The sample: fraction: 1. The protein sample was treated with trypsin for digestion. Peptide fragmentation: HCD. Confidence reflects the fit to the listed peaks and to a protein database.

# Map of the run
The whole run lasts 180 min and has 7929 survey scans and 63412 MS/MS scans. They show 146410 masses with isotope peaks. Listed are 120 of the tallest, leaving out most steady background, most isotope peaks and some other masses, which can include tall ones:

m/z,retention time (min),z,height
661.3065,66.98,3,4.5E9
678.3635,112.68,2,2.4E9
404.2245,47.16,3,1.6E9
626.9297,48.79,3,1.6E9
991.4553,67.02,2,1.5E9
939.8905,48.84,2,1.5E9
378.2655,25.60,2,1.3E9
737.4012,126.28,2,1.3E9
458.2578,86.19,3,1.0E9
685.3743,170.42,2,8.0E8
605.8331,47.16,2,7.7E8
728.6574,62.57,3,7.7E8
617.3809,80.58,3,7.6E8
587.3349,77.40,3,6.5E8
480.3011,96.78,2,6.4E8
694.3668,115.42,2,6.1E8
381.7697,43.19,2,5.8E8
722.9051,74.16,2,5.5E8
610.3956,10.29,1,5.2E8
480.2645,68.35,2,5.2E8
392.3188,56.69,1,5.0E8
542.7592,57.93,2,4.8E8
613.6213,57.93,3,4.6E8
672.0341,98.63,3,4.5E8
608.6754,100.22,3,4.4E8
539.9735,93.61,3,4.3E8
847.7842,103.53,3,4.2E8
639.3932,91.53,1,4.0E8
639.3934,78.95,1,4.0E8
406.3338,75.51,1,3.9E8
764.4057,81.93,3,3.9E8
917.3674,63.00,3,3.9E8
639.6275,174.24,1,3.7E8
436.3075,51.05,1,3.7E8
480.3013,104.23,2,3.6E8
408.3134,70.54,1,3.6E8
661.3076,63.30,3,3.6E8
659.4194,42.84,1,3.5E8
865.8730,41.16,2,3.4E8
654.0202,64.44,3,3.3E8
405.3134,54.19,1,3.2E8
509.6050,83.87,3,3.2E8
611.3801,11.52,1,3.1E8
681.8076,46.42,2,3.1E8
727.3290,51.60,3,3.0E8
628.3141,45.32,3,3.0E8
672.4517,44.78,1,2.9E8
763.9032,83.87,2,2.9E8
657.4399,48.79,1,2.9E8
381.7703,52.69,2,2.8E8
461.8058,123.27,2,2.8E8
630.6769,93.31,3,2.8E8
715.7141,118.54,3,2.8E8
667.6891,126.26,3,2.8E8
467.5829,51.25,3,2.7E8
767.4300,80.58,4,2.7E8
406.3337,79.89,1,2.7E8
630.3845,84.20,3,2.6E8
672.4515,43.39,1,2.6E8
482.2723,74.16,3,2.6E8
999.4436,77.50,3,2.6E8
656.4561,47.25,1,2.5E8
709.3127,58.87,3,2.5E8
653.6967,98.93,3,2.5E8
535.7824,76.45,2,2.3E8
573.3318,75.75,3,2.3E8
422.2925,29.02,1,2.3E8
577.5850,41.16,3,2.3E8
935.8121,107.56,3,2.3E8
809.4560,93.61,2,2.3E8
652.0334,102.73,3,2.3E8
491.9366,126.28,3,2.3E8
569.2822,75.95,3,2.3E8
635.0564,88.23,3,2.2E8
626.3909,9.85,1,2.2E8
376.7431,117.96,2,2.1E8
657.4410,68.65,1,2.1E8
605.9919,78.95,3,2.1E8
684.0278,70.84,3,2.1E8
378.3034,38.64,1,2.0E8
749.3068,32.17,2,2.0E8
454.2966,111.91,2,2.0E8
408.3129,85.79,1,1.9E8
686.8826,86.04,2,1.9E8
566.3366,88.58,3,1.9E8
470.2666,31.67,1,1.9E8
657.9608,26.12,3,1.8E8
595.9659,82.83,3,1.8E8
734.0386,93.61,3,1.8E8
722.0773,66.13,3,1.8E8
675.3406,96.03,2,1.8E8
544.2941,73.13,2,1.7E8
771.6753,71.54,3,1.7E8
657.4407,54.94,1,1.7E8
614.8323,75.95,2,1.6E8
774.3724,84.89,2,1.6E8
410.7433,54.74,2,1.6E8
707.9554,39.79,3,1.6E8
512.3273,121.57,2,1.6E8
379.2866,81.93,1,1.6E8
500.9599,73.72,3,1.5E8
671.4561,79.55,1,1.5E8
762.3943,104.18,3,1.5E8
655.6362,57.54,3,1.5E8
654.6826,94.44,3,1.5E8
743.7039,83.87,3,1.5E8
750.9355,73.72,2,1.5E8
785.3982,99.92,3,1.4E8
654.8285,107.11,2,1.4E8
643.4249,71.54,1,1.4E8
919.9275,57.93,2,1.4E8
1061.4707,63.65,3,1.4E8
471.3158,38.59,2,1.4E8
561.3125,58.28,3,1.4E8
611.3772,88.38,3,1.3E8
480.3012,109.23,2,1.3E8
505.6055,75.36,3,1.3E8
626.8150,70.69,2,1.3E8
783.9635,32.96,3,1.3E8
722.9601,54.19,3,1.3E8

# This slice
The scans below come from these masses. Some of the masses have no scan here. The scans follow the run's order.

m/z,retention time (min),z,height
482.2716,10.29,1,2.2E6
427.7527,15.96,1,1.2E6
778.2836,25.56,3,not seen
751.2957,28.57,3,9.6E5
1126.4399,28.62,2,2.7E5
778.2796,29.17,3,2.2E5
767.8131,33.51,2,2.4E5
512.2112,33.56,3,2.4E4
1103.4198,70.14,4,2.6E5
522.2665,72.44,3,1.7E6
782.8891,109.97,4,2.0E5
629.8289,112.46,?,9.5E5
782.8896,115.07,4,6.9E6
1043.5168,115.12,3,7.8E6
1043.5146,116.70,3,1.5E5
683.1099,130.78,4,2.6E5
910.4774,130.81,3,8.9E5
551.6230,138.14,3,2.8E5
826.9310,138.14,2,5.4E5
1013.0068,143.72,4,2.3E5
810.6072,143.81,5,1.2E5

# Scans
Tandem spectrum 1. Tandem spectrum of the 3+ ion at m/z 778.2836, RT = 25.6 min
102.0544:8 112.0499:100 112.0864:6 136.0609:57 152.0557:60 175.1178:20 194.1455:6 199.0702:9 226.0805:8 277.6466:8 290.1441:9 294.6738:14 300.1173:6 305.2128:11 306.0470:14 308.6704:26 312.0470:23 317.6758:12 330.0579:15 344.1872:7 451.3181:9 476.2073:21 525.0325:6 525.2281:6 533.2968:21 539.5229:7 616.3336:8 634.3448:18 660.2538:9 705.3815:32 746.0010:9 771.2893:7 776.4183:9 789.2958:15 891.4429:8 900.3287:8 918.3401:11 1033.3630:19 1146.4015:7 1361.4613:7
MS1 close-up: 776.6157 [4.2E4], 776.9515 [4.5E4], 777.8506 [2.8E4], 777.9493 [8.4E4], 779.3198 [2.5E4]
Peak identities: imm E = 102.0544; imm R-NH3 = 112.0864; y1 = 175.1178; y2 = 290.1441; cleaved tag = 305.2128; y4 = 476.2073; b2 = 533.2968; b3-H2O = 616.3336; b3 = 634.3448; y6-H3PO4 = 660.2538; b4 = 705.3815; b5 = 776.4183; y7-H3PO4 = 789.2958; b6 = 891.4429; y8-H3PO4 = 918.3401; y9-H3PO4 = 1033.3630
Best match: [+304.2071]-NNTAADT[+79.9663]EDEES[+79.9663]DGEDR picked at isotope +1 - confident, 99%

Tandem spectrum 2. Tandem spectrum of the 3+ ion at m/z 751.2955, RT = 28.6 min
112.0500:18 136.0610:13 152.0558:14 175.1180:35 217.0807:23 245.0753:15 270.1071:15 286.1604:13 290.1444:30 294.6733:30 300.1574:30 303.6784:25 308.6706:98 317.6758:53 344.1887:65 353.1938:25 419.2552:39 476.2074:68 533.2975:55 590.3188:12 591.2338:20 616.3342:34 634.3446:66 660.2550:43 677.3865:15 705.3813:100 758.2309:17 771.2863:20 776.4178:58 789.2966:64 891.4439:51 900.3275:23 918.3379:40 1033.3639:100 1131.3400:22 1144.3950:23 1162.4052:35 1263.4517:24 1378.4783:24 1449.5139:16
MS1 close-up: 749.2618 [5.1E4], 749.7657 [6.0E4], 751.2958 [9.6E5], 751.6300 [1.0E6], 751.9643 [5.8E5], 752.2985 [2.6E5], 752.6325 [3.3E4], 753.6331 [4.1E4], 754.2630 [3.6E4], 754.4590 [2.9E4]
Peak identities: y1 = 175.1180; DT internal = 217.0807; ED internal = 245.0753; y2 = 290.1444; b1 = 419.2552; y4 = 476.2074; b2 = 533.2975; y5 = 591.2338; b3-H2O = 616.3342; b3 = 634.3446; y6-H3PO4 = 660.2550; a4 = 677.3865; b4 = 705.3813; y6 = 758.2309; b5 = 776.4178; y7-H3PO4 = 789.2966; b6 = 891.4439; y8-H3PO4 = 918.3379; y9-H3PO4 = 1033.3639; y9 = 1131.3400; y10-H3PO4 = 1162.4052; y11-H3PO4 = 1263.4517; y12-H3PO4 = 1378.4783; y13-H3PO4 = 1449.5139
Best match: [+304.2071]-NNTAADTEDEES[+79.9663]DGEDR - confident, 99%

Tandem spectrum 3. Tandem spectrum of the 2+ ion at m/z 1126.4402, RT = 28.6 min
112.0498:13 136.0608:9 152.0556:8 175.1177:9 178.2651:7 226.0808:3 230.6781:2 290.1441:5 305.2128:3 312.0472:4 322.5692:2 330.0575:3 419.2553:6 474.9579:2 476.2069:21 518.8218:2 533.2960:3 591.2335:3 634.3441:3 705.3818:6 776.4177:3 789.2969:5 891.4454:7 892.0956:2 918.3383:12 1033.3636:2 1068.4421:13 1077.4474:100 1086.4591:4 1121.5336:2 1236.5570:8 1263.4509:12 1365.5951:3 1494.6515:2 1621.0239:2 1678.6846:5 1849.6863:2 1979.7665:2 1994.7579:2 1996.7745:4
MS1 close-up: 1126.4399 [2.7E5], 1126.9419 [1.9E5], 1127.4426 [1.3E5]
The same neutral mass as scan 2, in a different charge state and at about the same time. The peaks in common include scan 2's b3, b4, b5, b6, y1, y2, y4 and y5.
Peak identities: y1 = 175.1177; y2 = 290.1441; cleaved tag = 305.2128; b1 = 419.2553; y4 = 476.2069; b2 = 533.2960; y5 = 591.2335; b3 = 634.3441; b4 = 705.3818; b5 = 776.4177; y7-H3PO4 = 789.2969; b6 = 891.4454; y8-H3PO4 = 918.3383; y9-H3PO4 = 1033.3636; parent-H3PO4++ = 1077.4474; b8 = 1121.5336; b9 = 1236.5570; y11-H3PO4 = 1263.4509; b10 = 1365.5951; b11 = 1494.6515; b13-H3PO4 = 1678.6846; b16-H3PO4 = 1979.7665
Best match: [+304.2071]-NNTAADTEDEES[+79.9663]DGEDR - confident, 99%

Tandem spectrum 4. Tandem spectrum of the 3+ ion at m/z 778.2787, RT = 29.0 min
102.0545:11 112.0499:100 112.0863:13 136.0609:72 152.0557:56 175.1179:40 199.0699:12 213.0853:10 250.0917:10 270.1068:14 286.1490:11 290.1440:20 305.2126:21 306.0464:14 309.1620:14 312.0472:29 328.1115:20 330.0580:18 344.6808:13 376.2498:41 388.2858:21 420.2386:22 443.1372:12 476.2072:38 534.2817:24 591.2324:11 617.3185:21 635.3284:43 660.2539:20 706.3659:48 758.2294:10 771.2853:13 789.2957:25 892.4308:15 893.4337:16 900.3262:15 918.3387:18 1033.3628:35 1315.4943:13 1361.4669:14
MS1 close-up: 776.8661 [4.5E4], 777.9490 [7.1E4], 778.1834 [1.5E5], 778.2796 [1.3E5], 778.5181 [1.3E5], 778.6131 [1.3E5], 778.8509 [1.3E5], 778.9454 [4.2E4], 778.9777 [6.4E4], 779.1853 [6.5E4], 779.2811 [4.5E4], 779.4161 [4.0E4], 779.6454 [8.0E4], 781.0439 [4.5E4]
Relative to scan 3, the neutral mass is about 80.95 Da heavier. The peaks in common include scan 3's y1, y2, y4 and y5.
Peak identities: imm E = 102.0545; imm R-NH3 = 112.0863; y1 = 175.1179; y2 = 290.1440; cleaved tag = 305.2126; b1 = 420.2386; y4 = 476.2072; b2 = 534.2817; y5 = 591.2324; b3-H2O = 617.3185; b3 = 635.3284; y6-H3PO4 = 660.2539; b4 = 706.3659; y6 = 758.2294; y7-H3PO4 = 789.2957; b6 = 892.4308; b6 isotope = 893.4337; y8-H3PO4 = 918.3387; y9-H3PO4 = 1033.3628
Best match: [+304.2071]-N[+0.9840]NTAADT[+79.9663]EDEES[+79.9663]DGEDR - fairly confident, 85%

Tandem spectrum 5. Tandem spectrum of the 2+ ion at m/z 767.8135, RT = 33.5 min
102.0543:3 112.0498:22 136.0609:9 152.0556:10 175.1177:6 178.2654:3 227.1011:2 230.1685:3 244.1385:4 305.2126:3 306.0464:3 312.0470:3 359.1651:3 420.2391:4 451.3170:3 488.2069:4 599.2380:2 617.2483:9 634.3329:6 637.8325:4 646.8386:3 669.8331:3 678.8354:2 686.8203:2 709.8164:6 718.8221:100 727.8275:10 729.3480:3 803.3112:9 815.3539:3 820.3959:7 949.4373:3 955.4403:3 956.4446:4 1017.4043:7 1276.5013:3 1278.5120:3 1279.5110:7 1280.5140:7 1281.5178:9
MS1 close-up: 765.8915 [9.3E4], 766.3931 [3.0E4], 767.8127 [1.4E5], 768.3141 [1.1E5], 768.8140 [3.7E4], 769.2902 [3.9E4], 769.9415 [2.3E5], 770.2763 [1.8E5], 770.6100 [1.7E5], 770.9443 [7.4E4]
Peak identities: imm E = 102.0543; y1 = 175.1177; y2-H3PO4 = 244.1385; cleaved tag = 305.2126; y3-H3PO4 = 359.1651; b1 = 420.2391; y4-H3PO4 = 488.2069; y5-H3PO4 = 617.2483; b3 = 634.3329; parent-H3PO4++ = 718.8221; y7-H3PO4 = 803.3112; b5 = 820.3959; b6 = 949.4373; y9-H3PO4 = 1017.4043
Best match: [+304.2071]-DVDADEEDS[+79.9663]R - confident, 99%

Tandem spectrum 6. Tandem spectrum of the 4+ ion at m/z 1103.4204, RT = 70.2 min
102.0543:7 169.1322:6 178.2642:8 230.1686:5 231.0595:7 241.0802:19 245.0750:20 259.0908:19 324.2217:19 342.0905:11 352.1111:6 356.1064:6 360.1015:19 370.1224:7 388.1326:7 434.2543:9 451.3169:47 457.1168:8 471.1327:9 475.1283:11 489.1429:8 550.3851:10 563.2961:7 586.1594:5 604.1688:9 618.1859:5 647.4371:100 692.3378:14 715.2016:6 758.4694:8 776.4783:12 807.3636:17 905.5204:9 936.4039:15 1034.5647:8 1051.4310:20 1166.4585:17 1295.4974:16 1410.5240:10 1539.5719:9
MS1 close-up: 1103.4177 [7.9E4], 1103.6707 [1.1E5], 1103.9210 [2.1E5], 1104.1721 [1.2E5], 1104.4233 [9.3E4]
Peak identities: imm E = 102.0543; DD internal = 231.0595; EE-H2O internal = 241.0802; ED internal = 245.0750; EE internal = 259.0908; y3++ = 324.2217; DED-H2O internal = 342.0905; DED internal = 360.1015; EEE-H2O internal = 370.1224; EEE internal = 388.1326; b1 = 434.2543; y1 = 451.3169; DEDD internal = 475.1283; EDED internal = 489.1429; y2 = 550.3851; b2 = 563.2961; y3 = 647.4371; b3 = 692.3378; y4-H2O = 758.4694; y4 = 776.4783; b4 = 807.3636; y5 = 905.5204; b5 = 936.4039; y6 = 1034.5647; b6 = 1051.4310; b7 = 1166.4585; b8 = 1295.4974; b9 = 1410.5240; b10 = 1539.5719
Best match: [+304.2071]-EEEDEDDEDEDDEEEDDEDDDEEEEEEEPVK[+304.2071] - confident, 99%

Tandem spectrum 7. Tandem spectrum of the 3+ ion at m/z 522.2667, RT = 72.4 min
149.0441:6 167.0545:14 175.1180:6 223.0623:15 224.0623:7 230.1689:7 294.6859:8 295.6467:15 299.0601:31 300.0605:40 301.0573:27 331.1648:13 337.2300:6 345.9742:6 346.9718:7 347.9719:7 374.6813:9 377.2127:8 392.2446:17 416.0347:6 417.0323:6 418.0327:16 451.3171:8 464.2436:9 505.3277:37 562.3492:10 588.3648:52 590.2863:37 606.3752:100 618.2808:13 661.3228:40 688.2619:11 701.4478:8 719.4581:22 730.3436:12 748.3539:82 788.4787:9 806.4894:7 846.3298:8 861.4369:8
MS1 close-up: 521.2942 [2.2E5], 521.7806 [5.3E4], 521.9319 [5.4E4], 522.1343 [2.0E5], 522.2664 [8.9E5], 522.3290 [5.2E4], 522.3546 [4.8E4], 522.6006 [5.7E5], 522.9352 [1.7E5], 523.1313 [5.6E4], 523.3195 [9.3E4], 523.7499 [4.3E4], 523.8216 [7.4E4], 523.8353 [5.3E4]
Peak identities: y1 = 175.1180; y6-H3PO4++ = 295.6467; y7-H3PO4++ = 331.1648; y8-H3PO4++ = 374.6813; y3 = 377.2127; b1 = 392.2446; y4 = 464.2436; b2 = 505.3277; b3-H2O = 588.3648; y6-H3PO4 = 590.2863; b3 = 606.3752; y7-H3PO4 = 661.3228; y6 = 688.2619; b4-H2O = 701.4478; b4 = 719.4581; y8-H3PO4 = 748.3539; b5-H2O = 788.4787; b5 = 806.4894; y8 = 846.3298; y9-H3PO4 = 861.4369
Best match: [+304.2071]-SLTISAS[+79.9663]GSTTR - leaning, 80%; or [+304.2071]-SLTISASGS[+79.9663]TTR - doubtful, 15%

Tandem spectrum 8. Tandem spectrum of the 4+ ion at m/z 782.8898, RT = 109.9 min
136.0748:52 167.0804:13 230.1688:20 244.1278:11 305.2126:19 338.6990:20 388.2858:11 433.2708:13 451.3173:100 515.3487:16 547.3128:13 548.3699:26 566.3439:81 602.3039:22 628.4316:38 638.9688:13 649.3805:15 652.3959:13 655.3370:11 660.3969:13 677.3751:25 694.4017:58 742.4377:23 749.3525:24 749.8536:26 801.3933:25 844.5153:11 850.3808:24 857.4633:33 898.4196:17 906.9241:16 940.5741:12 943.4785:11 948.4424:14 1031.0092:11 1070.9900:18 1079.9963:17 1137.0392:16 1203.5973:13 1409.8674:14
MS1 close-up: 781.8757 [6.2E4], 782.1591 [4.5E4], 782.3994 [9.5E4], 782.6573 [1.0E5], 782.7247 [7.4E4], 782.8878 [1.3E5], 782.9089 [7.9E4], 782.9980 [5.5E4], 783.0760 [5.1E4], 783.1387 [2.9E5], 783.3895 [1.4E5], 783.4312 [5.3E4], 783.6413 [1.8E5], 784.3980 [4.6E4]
Peak identities: imm Y = 136.0748; cleaved tag = 305.2126; y3-H2O++ = 338.6990; b1 = 433.2708; y1 = 451.3173; y2 = 566.3439; b8-H3PO4++ = 602.3039; y3-NH3 = 677.3751; y3 = 694.4017; b10++ = 749.3525; b10++ isotope = 749.8536; b12-H3PO4++ = 801.3933; b12++ = 850.3808; y4 = 857.4633; b13++ = 906.9241; b14-H2O++ = 948.4424; b17-H3PO4++ = 1031.0092; b17-H2O++ = 1070.9900; b17++ = 1079.9963; b8-H3PO4 = 1203.5973
Best match: [+304.2071]-QGFPDRES[+79.9663]PVSDLTSTGLYQDK[+304.2071] - leaning, 70%

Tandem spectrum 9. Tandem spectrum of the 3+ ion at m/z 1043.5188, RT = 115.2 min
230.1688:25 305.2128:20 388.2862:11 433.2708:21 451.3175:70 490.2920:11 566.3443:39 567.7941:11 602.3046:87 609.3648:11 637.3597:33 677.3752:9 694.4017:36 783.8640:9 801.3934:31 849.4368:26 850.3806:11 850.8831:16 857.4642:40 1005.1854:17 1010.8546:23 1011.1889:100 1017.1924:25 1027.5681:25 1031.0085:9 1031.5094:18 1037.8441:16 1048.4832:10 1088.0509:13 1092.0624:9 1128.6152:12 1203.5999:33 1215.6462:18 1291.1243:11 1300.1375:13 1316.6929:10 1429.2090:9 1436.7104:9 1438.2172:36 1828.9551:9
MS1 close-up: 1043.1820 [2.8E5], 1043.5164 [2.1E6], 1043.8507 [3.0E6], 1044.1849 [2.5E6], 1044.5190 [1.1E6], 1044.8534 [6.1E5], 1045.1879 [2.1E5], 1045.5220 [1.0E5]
Peak identities: cleaved tag = 305.2128; b1 = 433.2708; y1 = 451.3175; b2 = 490.2920; y2 = 566.3443; b7++ = 567.7941; b8-H3PO4++ = 602.3046; a3 = 609.3648; b3 = 637.3597; y3-NH3 = 677.3752; y3 = 694.4017; b11-H2O++ = 783.8640; b12-H3PO4++ = 801.3934; b5 = 849.4368; b12++ = 850.3806; b12++ isotope = 850.8831; y4 = 857.4642; parent-H3PO4+++ = 1010.8546; y6 = 1027.5681; b17-H3PO4++ = 1031.0085; b17-H3PO4++ isotope = 1031.5094; parent-NH3+++ = 1037.8441; y7 = 1128.6152; b8-H3PO4 = 1203.5999; y8 = 1215.6462; y9 = 1316.6929
Best match: [+304.2071]-QGFPDRES[+79.9663]PVSDLTSTGLYQDK[+304.2071] - confident, 98%

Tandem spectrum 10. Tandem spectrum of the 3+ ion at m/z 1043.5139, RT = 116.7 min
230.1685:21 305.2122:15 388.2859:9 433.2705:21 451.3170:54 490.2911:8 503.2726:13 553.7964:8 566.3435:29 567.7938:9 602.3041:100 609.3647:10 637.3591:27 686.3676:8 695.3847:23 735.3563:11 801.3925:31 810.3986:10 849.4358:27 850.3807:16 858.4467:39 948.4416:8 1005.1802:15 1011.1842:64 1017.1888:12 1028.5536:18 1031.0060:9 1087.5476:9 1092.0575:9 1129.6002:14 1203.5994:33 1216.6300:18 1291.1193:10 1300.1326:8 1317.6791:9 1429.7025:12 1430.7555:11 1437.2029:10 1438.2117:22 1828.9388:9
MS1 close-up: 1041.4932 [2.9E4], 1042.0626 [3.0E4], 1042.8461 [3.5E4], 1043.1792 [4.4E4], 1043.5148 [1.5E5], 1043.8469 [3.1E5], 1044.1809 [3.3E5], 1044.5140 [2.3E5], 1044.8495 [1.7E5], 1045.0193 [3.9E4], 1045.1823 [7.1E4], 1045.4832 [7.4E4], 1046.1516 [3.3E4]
Same precursor as scan 9, but 2 min later. The peaks in common include scan 9's b1, b2, b3, b5, b7++, b12++, y1 and y2.
Peak identities: cleaved tag = 305.2122; b1 = 433.2705; y1 = 451.3170; b2 = 490.2911; b6++ = 503.2726; y2 = 566.3435; b7++ = 567.7938; b8-H3PO4++ = 602.3041; a3 = 609.3647; b3 = 637.3591; b12-H3PO4++ = 801.3925; b5 = 849.4358; b12++ = 850.3807; b14-H2O++ = 948.4416; b17-H3PO4++ = 1031.0060; b18-H3PO4++ = 1087.5476; b8-H3PO4 = 1203.5994
Best match: [+304.2071]-QGFPDRES[+79.9663]PVSDLTSTGLYQDK[+304.2071] - confident, 99%

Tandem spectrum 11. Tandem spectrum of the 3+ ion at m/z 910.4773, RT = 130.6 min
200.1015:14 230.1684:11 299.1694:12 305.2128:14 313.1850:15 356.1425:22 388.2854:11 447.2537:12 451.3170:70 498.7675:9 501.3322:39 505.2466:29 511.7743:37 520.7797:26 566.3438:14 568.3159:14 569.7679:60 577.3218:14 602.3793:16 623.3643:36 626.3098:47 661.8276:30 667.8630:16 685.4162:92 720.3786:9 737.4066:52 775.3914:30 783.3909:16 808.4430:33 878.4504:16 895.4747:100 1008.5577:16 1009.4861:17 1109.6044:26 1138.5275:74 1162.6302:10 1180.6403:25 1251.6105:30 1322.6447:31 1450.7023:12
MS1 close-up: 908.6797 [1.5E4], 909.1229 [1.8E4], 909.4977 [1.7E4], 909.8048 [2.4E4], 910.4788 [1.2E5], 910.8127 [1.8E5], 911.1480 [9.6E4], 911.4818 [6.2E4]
Peak identities: AQ internal = 200.1015; AQV internal = 299.1694; cleaved tag = 305.2128; IAQ internal = 313.1850; PEE internal = 356.1425; y1 = 451.3170; b2 = 501.3322; y2 = 566.3438; b3 = 602.3793; y3 = 623.3643; b4-H3PO4 = 685.4162; y4-NH3 = 720.3786; y4 = 737.4066; b4 = 783.3909; y5 = 808.4430; y6-NH3 = 878.4504; y6 = 895.4747; y7 = 1008.5577; b6 = 1009.4861; y8 = 1109.6044; b7 = 1138.5275; y9-H2O = 1162.6302; y9 = 1180.6403; b8 = 1251.6105; b9 = 1322.6447; b10 = 1450.7023
Best match: [+304.2071]-PVTT[+79.9663]PEEIAQVATISANGDK[+304.2071] - confident, 98%

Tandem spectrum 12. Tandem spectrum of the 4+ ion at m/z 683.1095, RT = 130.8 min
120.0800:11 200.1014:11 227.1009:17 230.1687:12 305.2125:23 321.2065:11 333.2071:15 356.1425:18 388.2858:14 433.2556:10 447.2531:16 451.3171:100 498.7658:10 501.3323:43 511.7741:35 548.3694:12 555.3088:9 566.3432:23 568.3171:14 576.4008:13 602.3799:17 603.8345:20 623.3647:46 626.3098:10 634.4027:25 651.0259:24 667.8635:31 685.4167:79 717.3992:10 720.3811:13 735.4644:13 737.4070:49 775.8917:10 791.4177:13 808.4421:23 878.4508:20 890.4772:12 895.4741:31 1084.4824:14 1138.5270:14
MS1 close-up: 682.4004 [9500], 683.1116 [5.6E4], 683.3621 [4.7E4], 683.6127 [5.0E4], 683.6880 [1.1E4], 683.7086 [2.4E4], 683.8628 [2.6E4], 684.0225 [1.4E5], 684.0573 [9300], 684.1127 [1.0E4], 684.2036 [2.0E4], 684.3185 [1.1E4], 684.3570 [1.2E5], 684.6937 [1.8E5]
The same neutral mass as scan 11, at another charge and at about the same time. Shared peaks include scan 11's b3, b7, y1, y2, y3, y4, y5 and y6.
Peak identities: AQ internal = 200.1014; PE internal = 227.1009; cleaved tag = 305.2125; PEE internal = 356.1425; y1 = 451.3171; b2 = 501.3323; y8++ = 555.3088; y2 = 566.3432; b3 = 602.3799; y3 = 623.3647; b4-H3PO4 = 685.4167; y4-NH3 = 720.3811; y4 = 737.4070; y5-NH3 = 791.4177; y5 = 808.4421; y6-NH3 = 878.4508; y6 = 895.4741; b7 = 1138.5270
Best match: [+304.2071]-PVTT[+79.9663]PEEIAQVATISANGDK[+304.2071] - confident, 98%

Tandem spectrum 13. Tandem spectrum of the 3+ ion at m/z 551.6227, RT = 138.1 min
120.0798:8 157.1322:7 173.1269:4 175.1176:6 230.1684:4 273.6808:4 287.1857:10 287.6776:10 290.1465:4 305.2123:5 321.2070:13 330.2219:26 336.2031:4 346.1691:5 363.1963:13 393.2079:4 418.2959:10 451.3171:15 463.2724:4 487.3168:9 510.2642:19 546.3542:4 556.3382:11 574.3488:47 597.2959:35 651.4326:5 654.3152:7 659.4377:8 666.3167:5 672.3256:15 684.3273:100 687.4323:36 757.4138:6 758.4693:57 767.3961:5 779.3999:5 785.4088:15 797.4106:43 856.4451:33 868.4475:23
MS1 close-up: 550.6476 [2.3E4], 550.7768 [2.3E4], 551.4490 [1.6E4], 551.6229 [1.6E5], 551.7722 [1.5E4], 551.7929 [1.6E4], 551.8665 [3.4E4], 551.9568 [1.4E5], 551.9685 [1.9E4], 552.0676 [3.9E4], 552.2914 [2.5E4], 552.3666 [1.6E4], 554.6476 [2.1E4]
Peak identities: imm F = 120.0798; y1 = 175.1176; y5-H2O++ = 290.1465; cleaved tag = 305.2123; y3-NH3 = 346.1691; y3 = 363.1963; b1 = 418.2959; b2-H3PO4 = 487.3168; y4 = 510.2642; b3-H3PO4 = 574.3488; y5 = 597.2959; b3-H2O = 654.3152; y6-H2O = 666.3167; b3 = 672.3256; y6 = 684.3273; b4-H3PO4 = 687.4323; a4 = 757.4138; b5-H3PO4 = 758.4693; b4-H2O = 767.3961; y7-H2O = 779.3999; b4 = 785.4088; y7 = 797.4106; b5 = 856.4451; y8 = 868.4475
Best match: [+304.2071]-LS[+79.9663]SLALSSFSTR - confident, 98%

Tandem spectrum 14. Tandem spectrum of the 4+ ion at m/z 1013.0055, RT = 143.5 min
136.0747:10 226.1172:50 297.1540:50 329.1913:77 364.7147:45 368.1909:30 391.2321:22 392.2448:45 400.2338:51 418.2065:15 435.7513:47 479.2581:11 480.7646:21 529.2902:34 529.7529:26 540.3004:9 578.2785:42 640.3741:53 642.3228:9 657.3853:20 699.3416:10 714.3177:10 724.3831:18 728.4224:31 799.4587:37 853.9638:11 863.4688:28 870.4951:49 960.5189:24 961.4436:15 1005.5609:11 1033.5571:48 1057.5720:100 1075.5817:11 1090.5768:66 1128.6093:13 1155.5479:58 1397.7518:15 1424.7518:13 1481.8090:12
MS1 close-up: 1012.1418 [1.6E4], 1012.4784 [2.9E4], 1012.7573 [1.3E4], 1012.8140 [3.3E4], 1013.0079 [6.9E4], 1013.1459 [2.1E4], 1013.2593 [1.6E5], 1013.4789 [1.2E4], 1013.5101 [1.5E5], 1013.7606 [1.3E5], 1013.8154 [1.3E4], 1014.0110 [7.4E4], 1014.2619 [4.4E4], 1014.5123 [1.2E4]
Peak identities: imm Y = 136.0747; PQ internal = 226.1172; PQA internal = 297.1540; y3 = 329.1913; PQAA internal = 368.1909; b1 = 392.2448; PPAAAA internal = 479.2581; y10-H3PO4++ = 480.7646; y11-H3PO4++ = 529.2902; y10++ = 529.7529; PLSEL internal = 540.3004; y11++ = 578.2785; y6 = 640.3741; b4 = 657.3853; b5 = 728.4224; b6 = 799.4587; y9-H3PO4 = 863.4688; b7 = 870.4951; y10-H3PO4 = 960.5189; y9 = 961.4436; a8 = 1005.5609; b8 = 1033.5571; y11-H3PO4 = 1057.5720; b9 = 1090.5768; y12-H3PO4 = 1128.6093; y11 = 1155.5479; y15-H3PO4 = 1424.7518
Best match: [+304.2071]-SPPAAAAYGPPLTPQPS[+79.9663]PLSELPQAAPPPGS[+79.9663]PTLPGR - tentative, 50%; or [+304.2071]-SPPAAAAYGPPLT[+79.9663]PQPSPLSELPQAAPPPGS[+79.9663]PTLPGR - doubtful, 20%; or [+304.2071]-SPPAAAAYGPPLTPQPSPLS[+79.9663]ELPQAAPPPGS[+79.9663]PTLPGR - doubtful, 15%

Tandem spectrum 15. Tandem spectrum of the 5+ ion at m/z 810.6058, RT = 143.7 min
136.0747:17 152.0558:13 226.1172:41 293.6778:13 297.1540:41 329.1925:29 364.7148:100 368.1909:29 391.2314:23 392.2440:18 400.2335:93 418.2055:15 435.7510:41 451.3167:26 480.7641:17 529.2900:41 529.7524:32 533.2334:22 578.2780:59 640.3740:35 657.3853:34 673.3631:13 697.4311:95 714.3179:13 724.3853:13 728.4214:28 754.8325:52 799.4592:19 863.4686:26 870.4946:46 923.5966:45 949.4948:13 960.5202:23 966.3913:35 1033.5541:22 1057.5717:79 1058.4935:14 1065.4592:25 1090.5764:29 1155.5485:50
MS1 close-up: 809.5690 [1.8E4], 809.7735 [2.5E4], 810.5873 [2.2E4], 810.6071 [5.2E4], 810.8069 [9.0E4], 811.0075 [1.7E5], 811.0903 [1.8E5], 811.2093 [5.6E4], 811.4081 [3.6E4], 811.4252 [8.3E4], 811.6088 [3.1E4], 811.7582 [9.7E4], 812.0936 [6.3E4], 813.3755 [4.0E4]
Peak identities: imm Y = 136.0747; PQ internal = 226.1172; PQA internal = 297.1540; y3 = 329.1925; PQAA internal = 368.1909; b1 = 392.2440; y10-H3PO4++ = 480.7641; y11-H3PO4++ = 529.2900; y10++ = 529.7524; y11++ = 578.2780; y6 = 640.3740; b4 = 657.3853; b5 = 728.4214; b6 = 799.4592; y9-H3PO4 = 863.4686; b7 = 870.4946; y10-H3PO4 = 960.5202; b8 = 1033.5541; y11-H3PO4 = 1057.5717; y10 = 1058.4935; b9 = 1090.5764; y11 = 1155.5485
Best match: [+304.2071]-SPPAAAAYGPPLTPQPS[+79.9663]PLSELPQAAPPPGS[+79.9663]PTLPGR - tentative, 40%; or [+304.2071]-SPPAAAAYGPPLT[+79.9663]PQPSPLSELPQAAPPPGS[+79.9663]PTLPGR - doubtful, 30%; or [+304.2071]-SPPAAAAYGPPLTPQPSPLS[+79.9663]ELPQAAPPPGS[+79.9663]PTLPGR - doubtful, 10%

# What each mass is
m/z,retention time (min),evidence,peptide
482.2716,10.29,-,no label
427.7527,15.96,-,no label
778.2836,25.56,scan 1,[+304.2071]-NNTAADT[+79.9663]EDEES[+79.9663]DGEDR picked at isotope +1
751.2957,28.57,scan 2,[+304.2071]-NNTAADTEDEES[+79.9663]DGEDR
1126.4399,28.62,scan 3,[+304.2071]-NNTAADTEDEES[+79.9663]DGEDR
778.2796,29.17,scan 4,[+304.2071]-N[+0.9840]NTAADT[+79.9663]EDEES[+79.9663]DGEDR
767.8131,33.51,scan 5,[+304.2071]-DVDADEEDS[+79.9663]R
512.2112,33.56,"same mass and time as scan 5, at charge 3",[+304.2071]-DVDADEEDS[+79.9663]R
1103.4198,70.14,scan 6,[+304.2071]-EEEDEDDEDEDDEEEDDEDDDEEEEEEEPVK[+304.2071]
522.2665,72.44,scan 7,[+304.2071]-SLTISAS[+79.9663]GSTTR (site uncertain)
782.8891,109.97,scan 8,[+304.2071]-QGFPDRES[+79.9663]PVSDLTSTGLYQDK[+304.2071] (uncertain)
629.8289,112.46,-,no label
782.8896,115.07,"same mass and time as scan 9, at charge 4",[+304.2071]-QGFPDRES[+79.9663]PVSDLTSTGLYQDK[+304.2071]
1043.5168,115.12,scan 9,[+304.2071]-QGFPDRES[+79.9663]PVSDLTSTGLYQDK[+304.2071]
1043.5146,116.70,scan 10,[+304.2071]-QGFPDRES[+79.9663]PVSDLTSTGLYQDK[+304.2071]
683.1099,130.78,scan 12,[+304.2071]-PVTT[+79.9663]PEEIAQVATISANGDK[+304.2071]
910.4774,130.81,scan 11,[+304.2071]-PVTT[+79.9663]PEEIAQVATISANGDK[+304.2071]
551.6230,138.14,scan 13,[+304.2071]-LS[+79.9663]SLALSSFSTR
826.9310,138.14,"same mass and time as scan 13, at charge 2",[+304.2071]-LS[+79.9663]SLALSSFSTR
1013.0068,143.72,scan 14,[+304.2071]-SPPAAAAYGPPLTPQPS[+79.9663]PLSELPQAAPPPGS[+79.9663]PTLPGR (site uncertain)
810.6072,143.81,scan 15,[+304.2071]-SPPAAAAYGPPLTPQPS[+79.9663]PLSELPQAAPPPGS[+79.9663]PTLPGR (only a guess)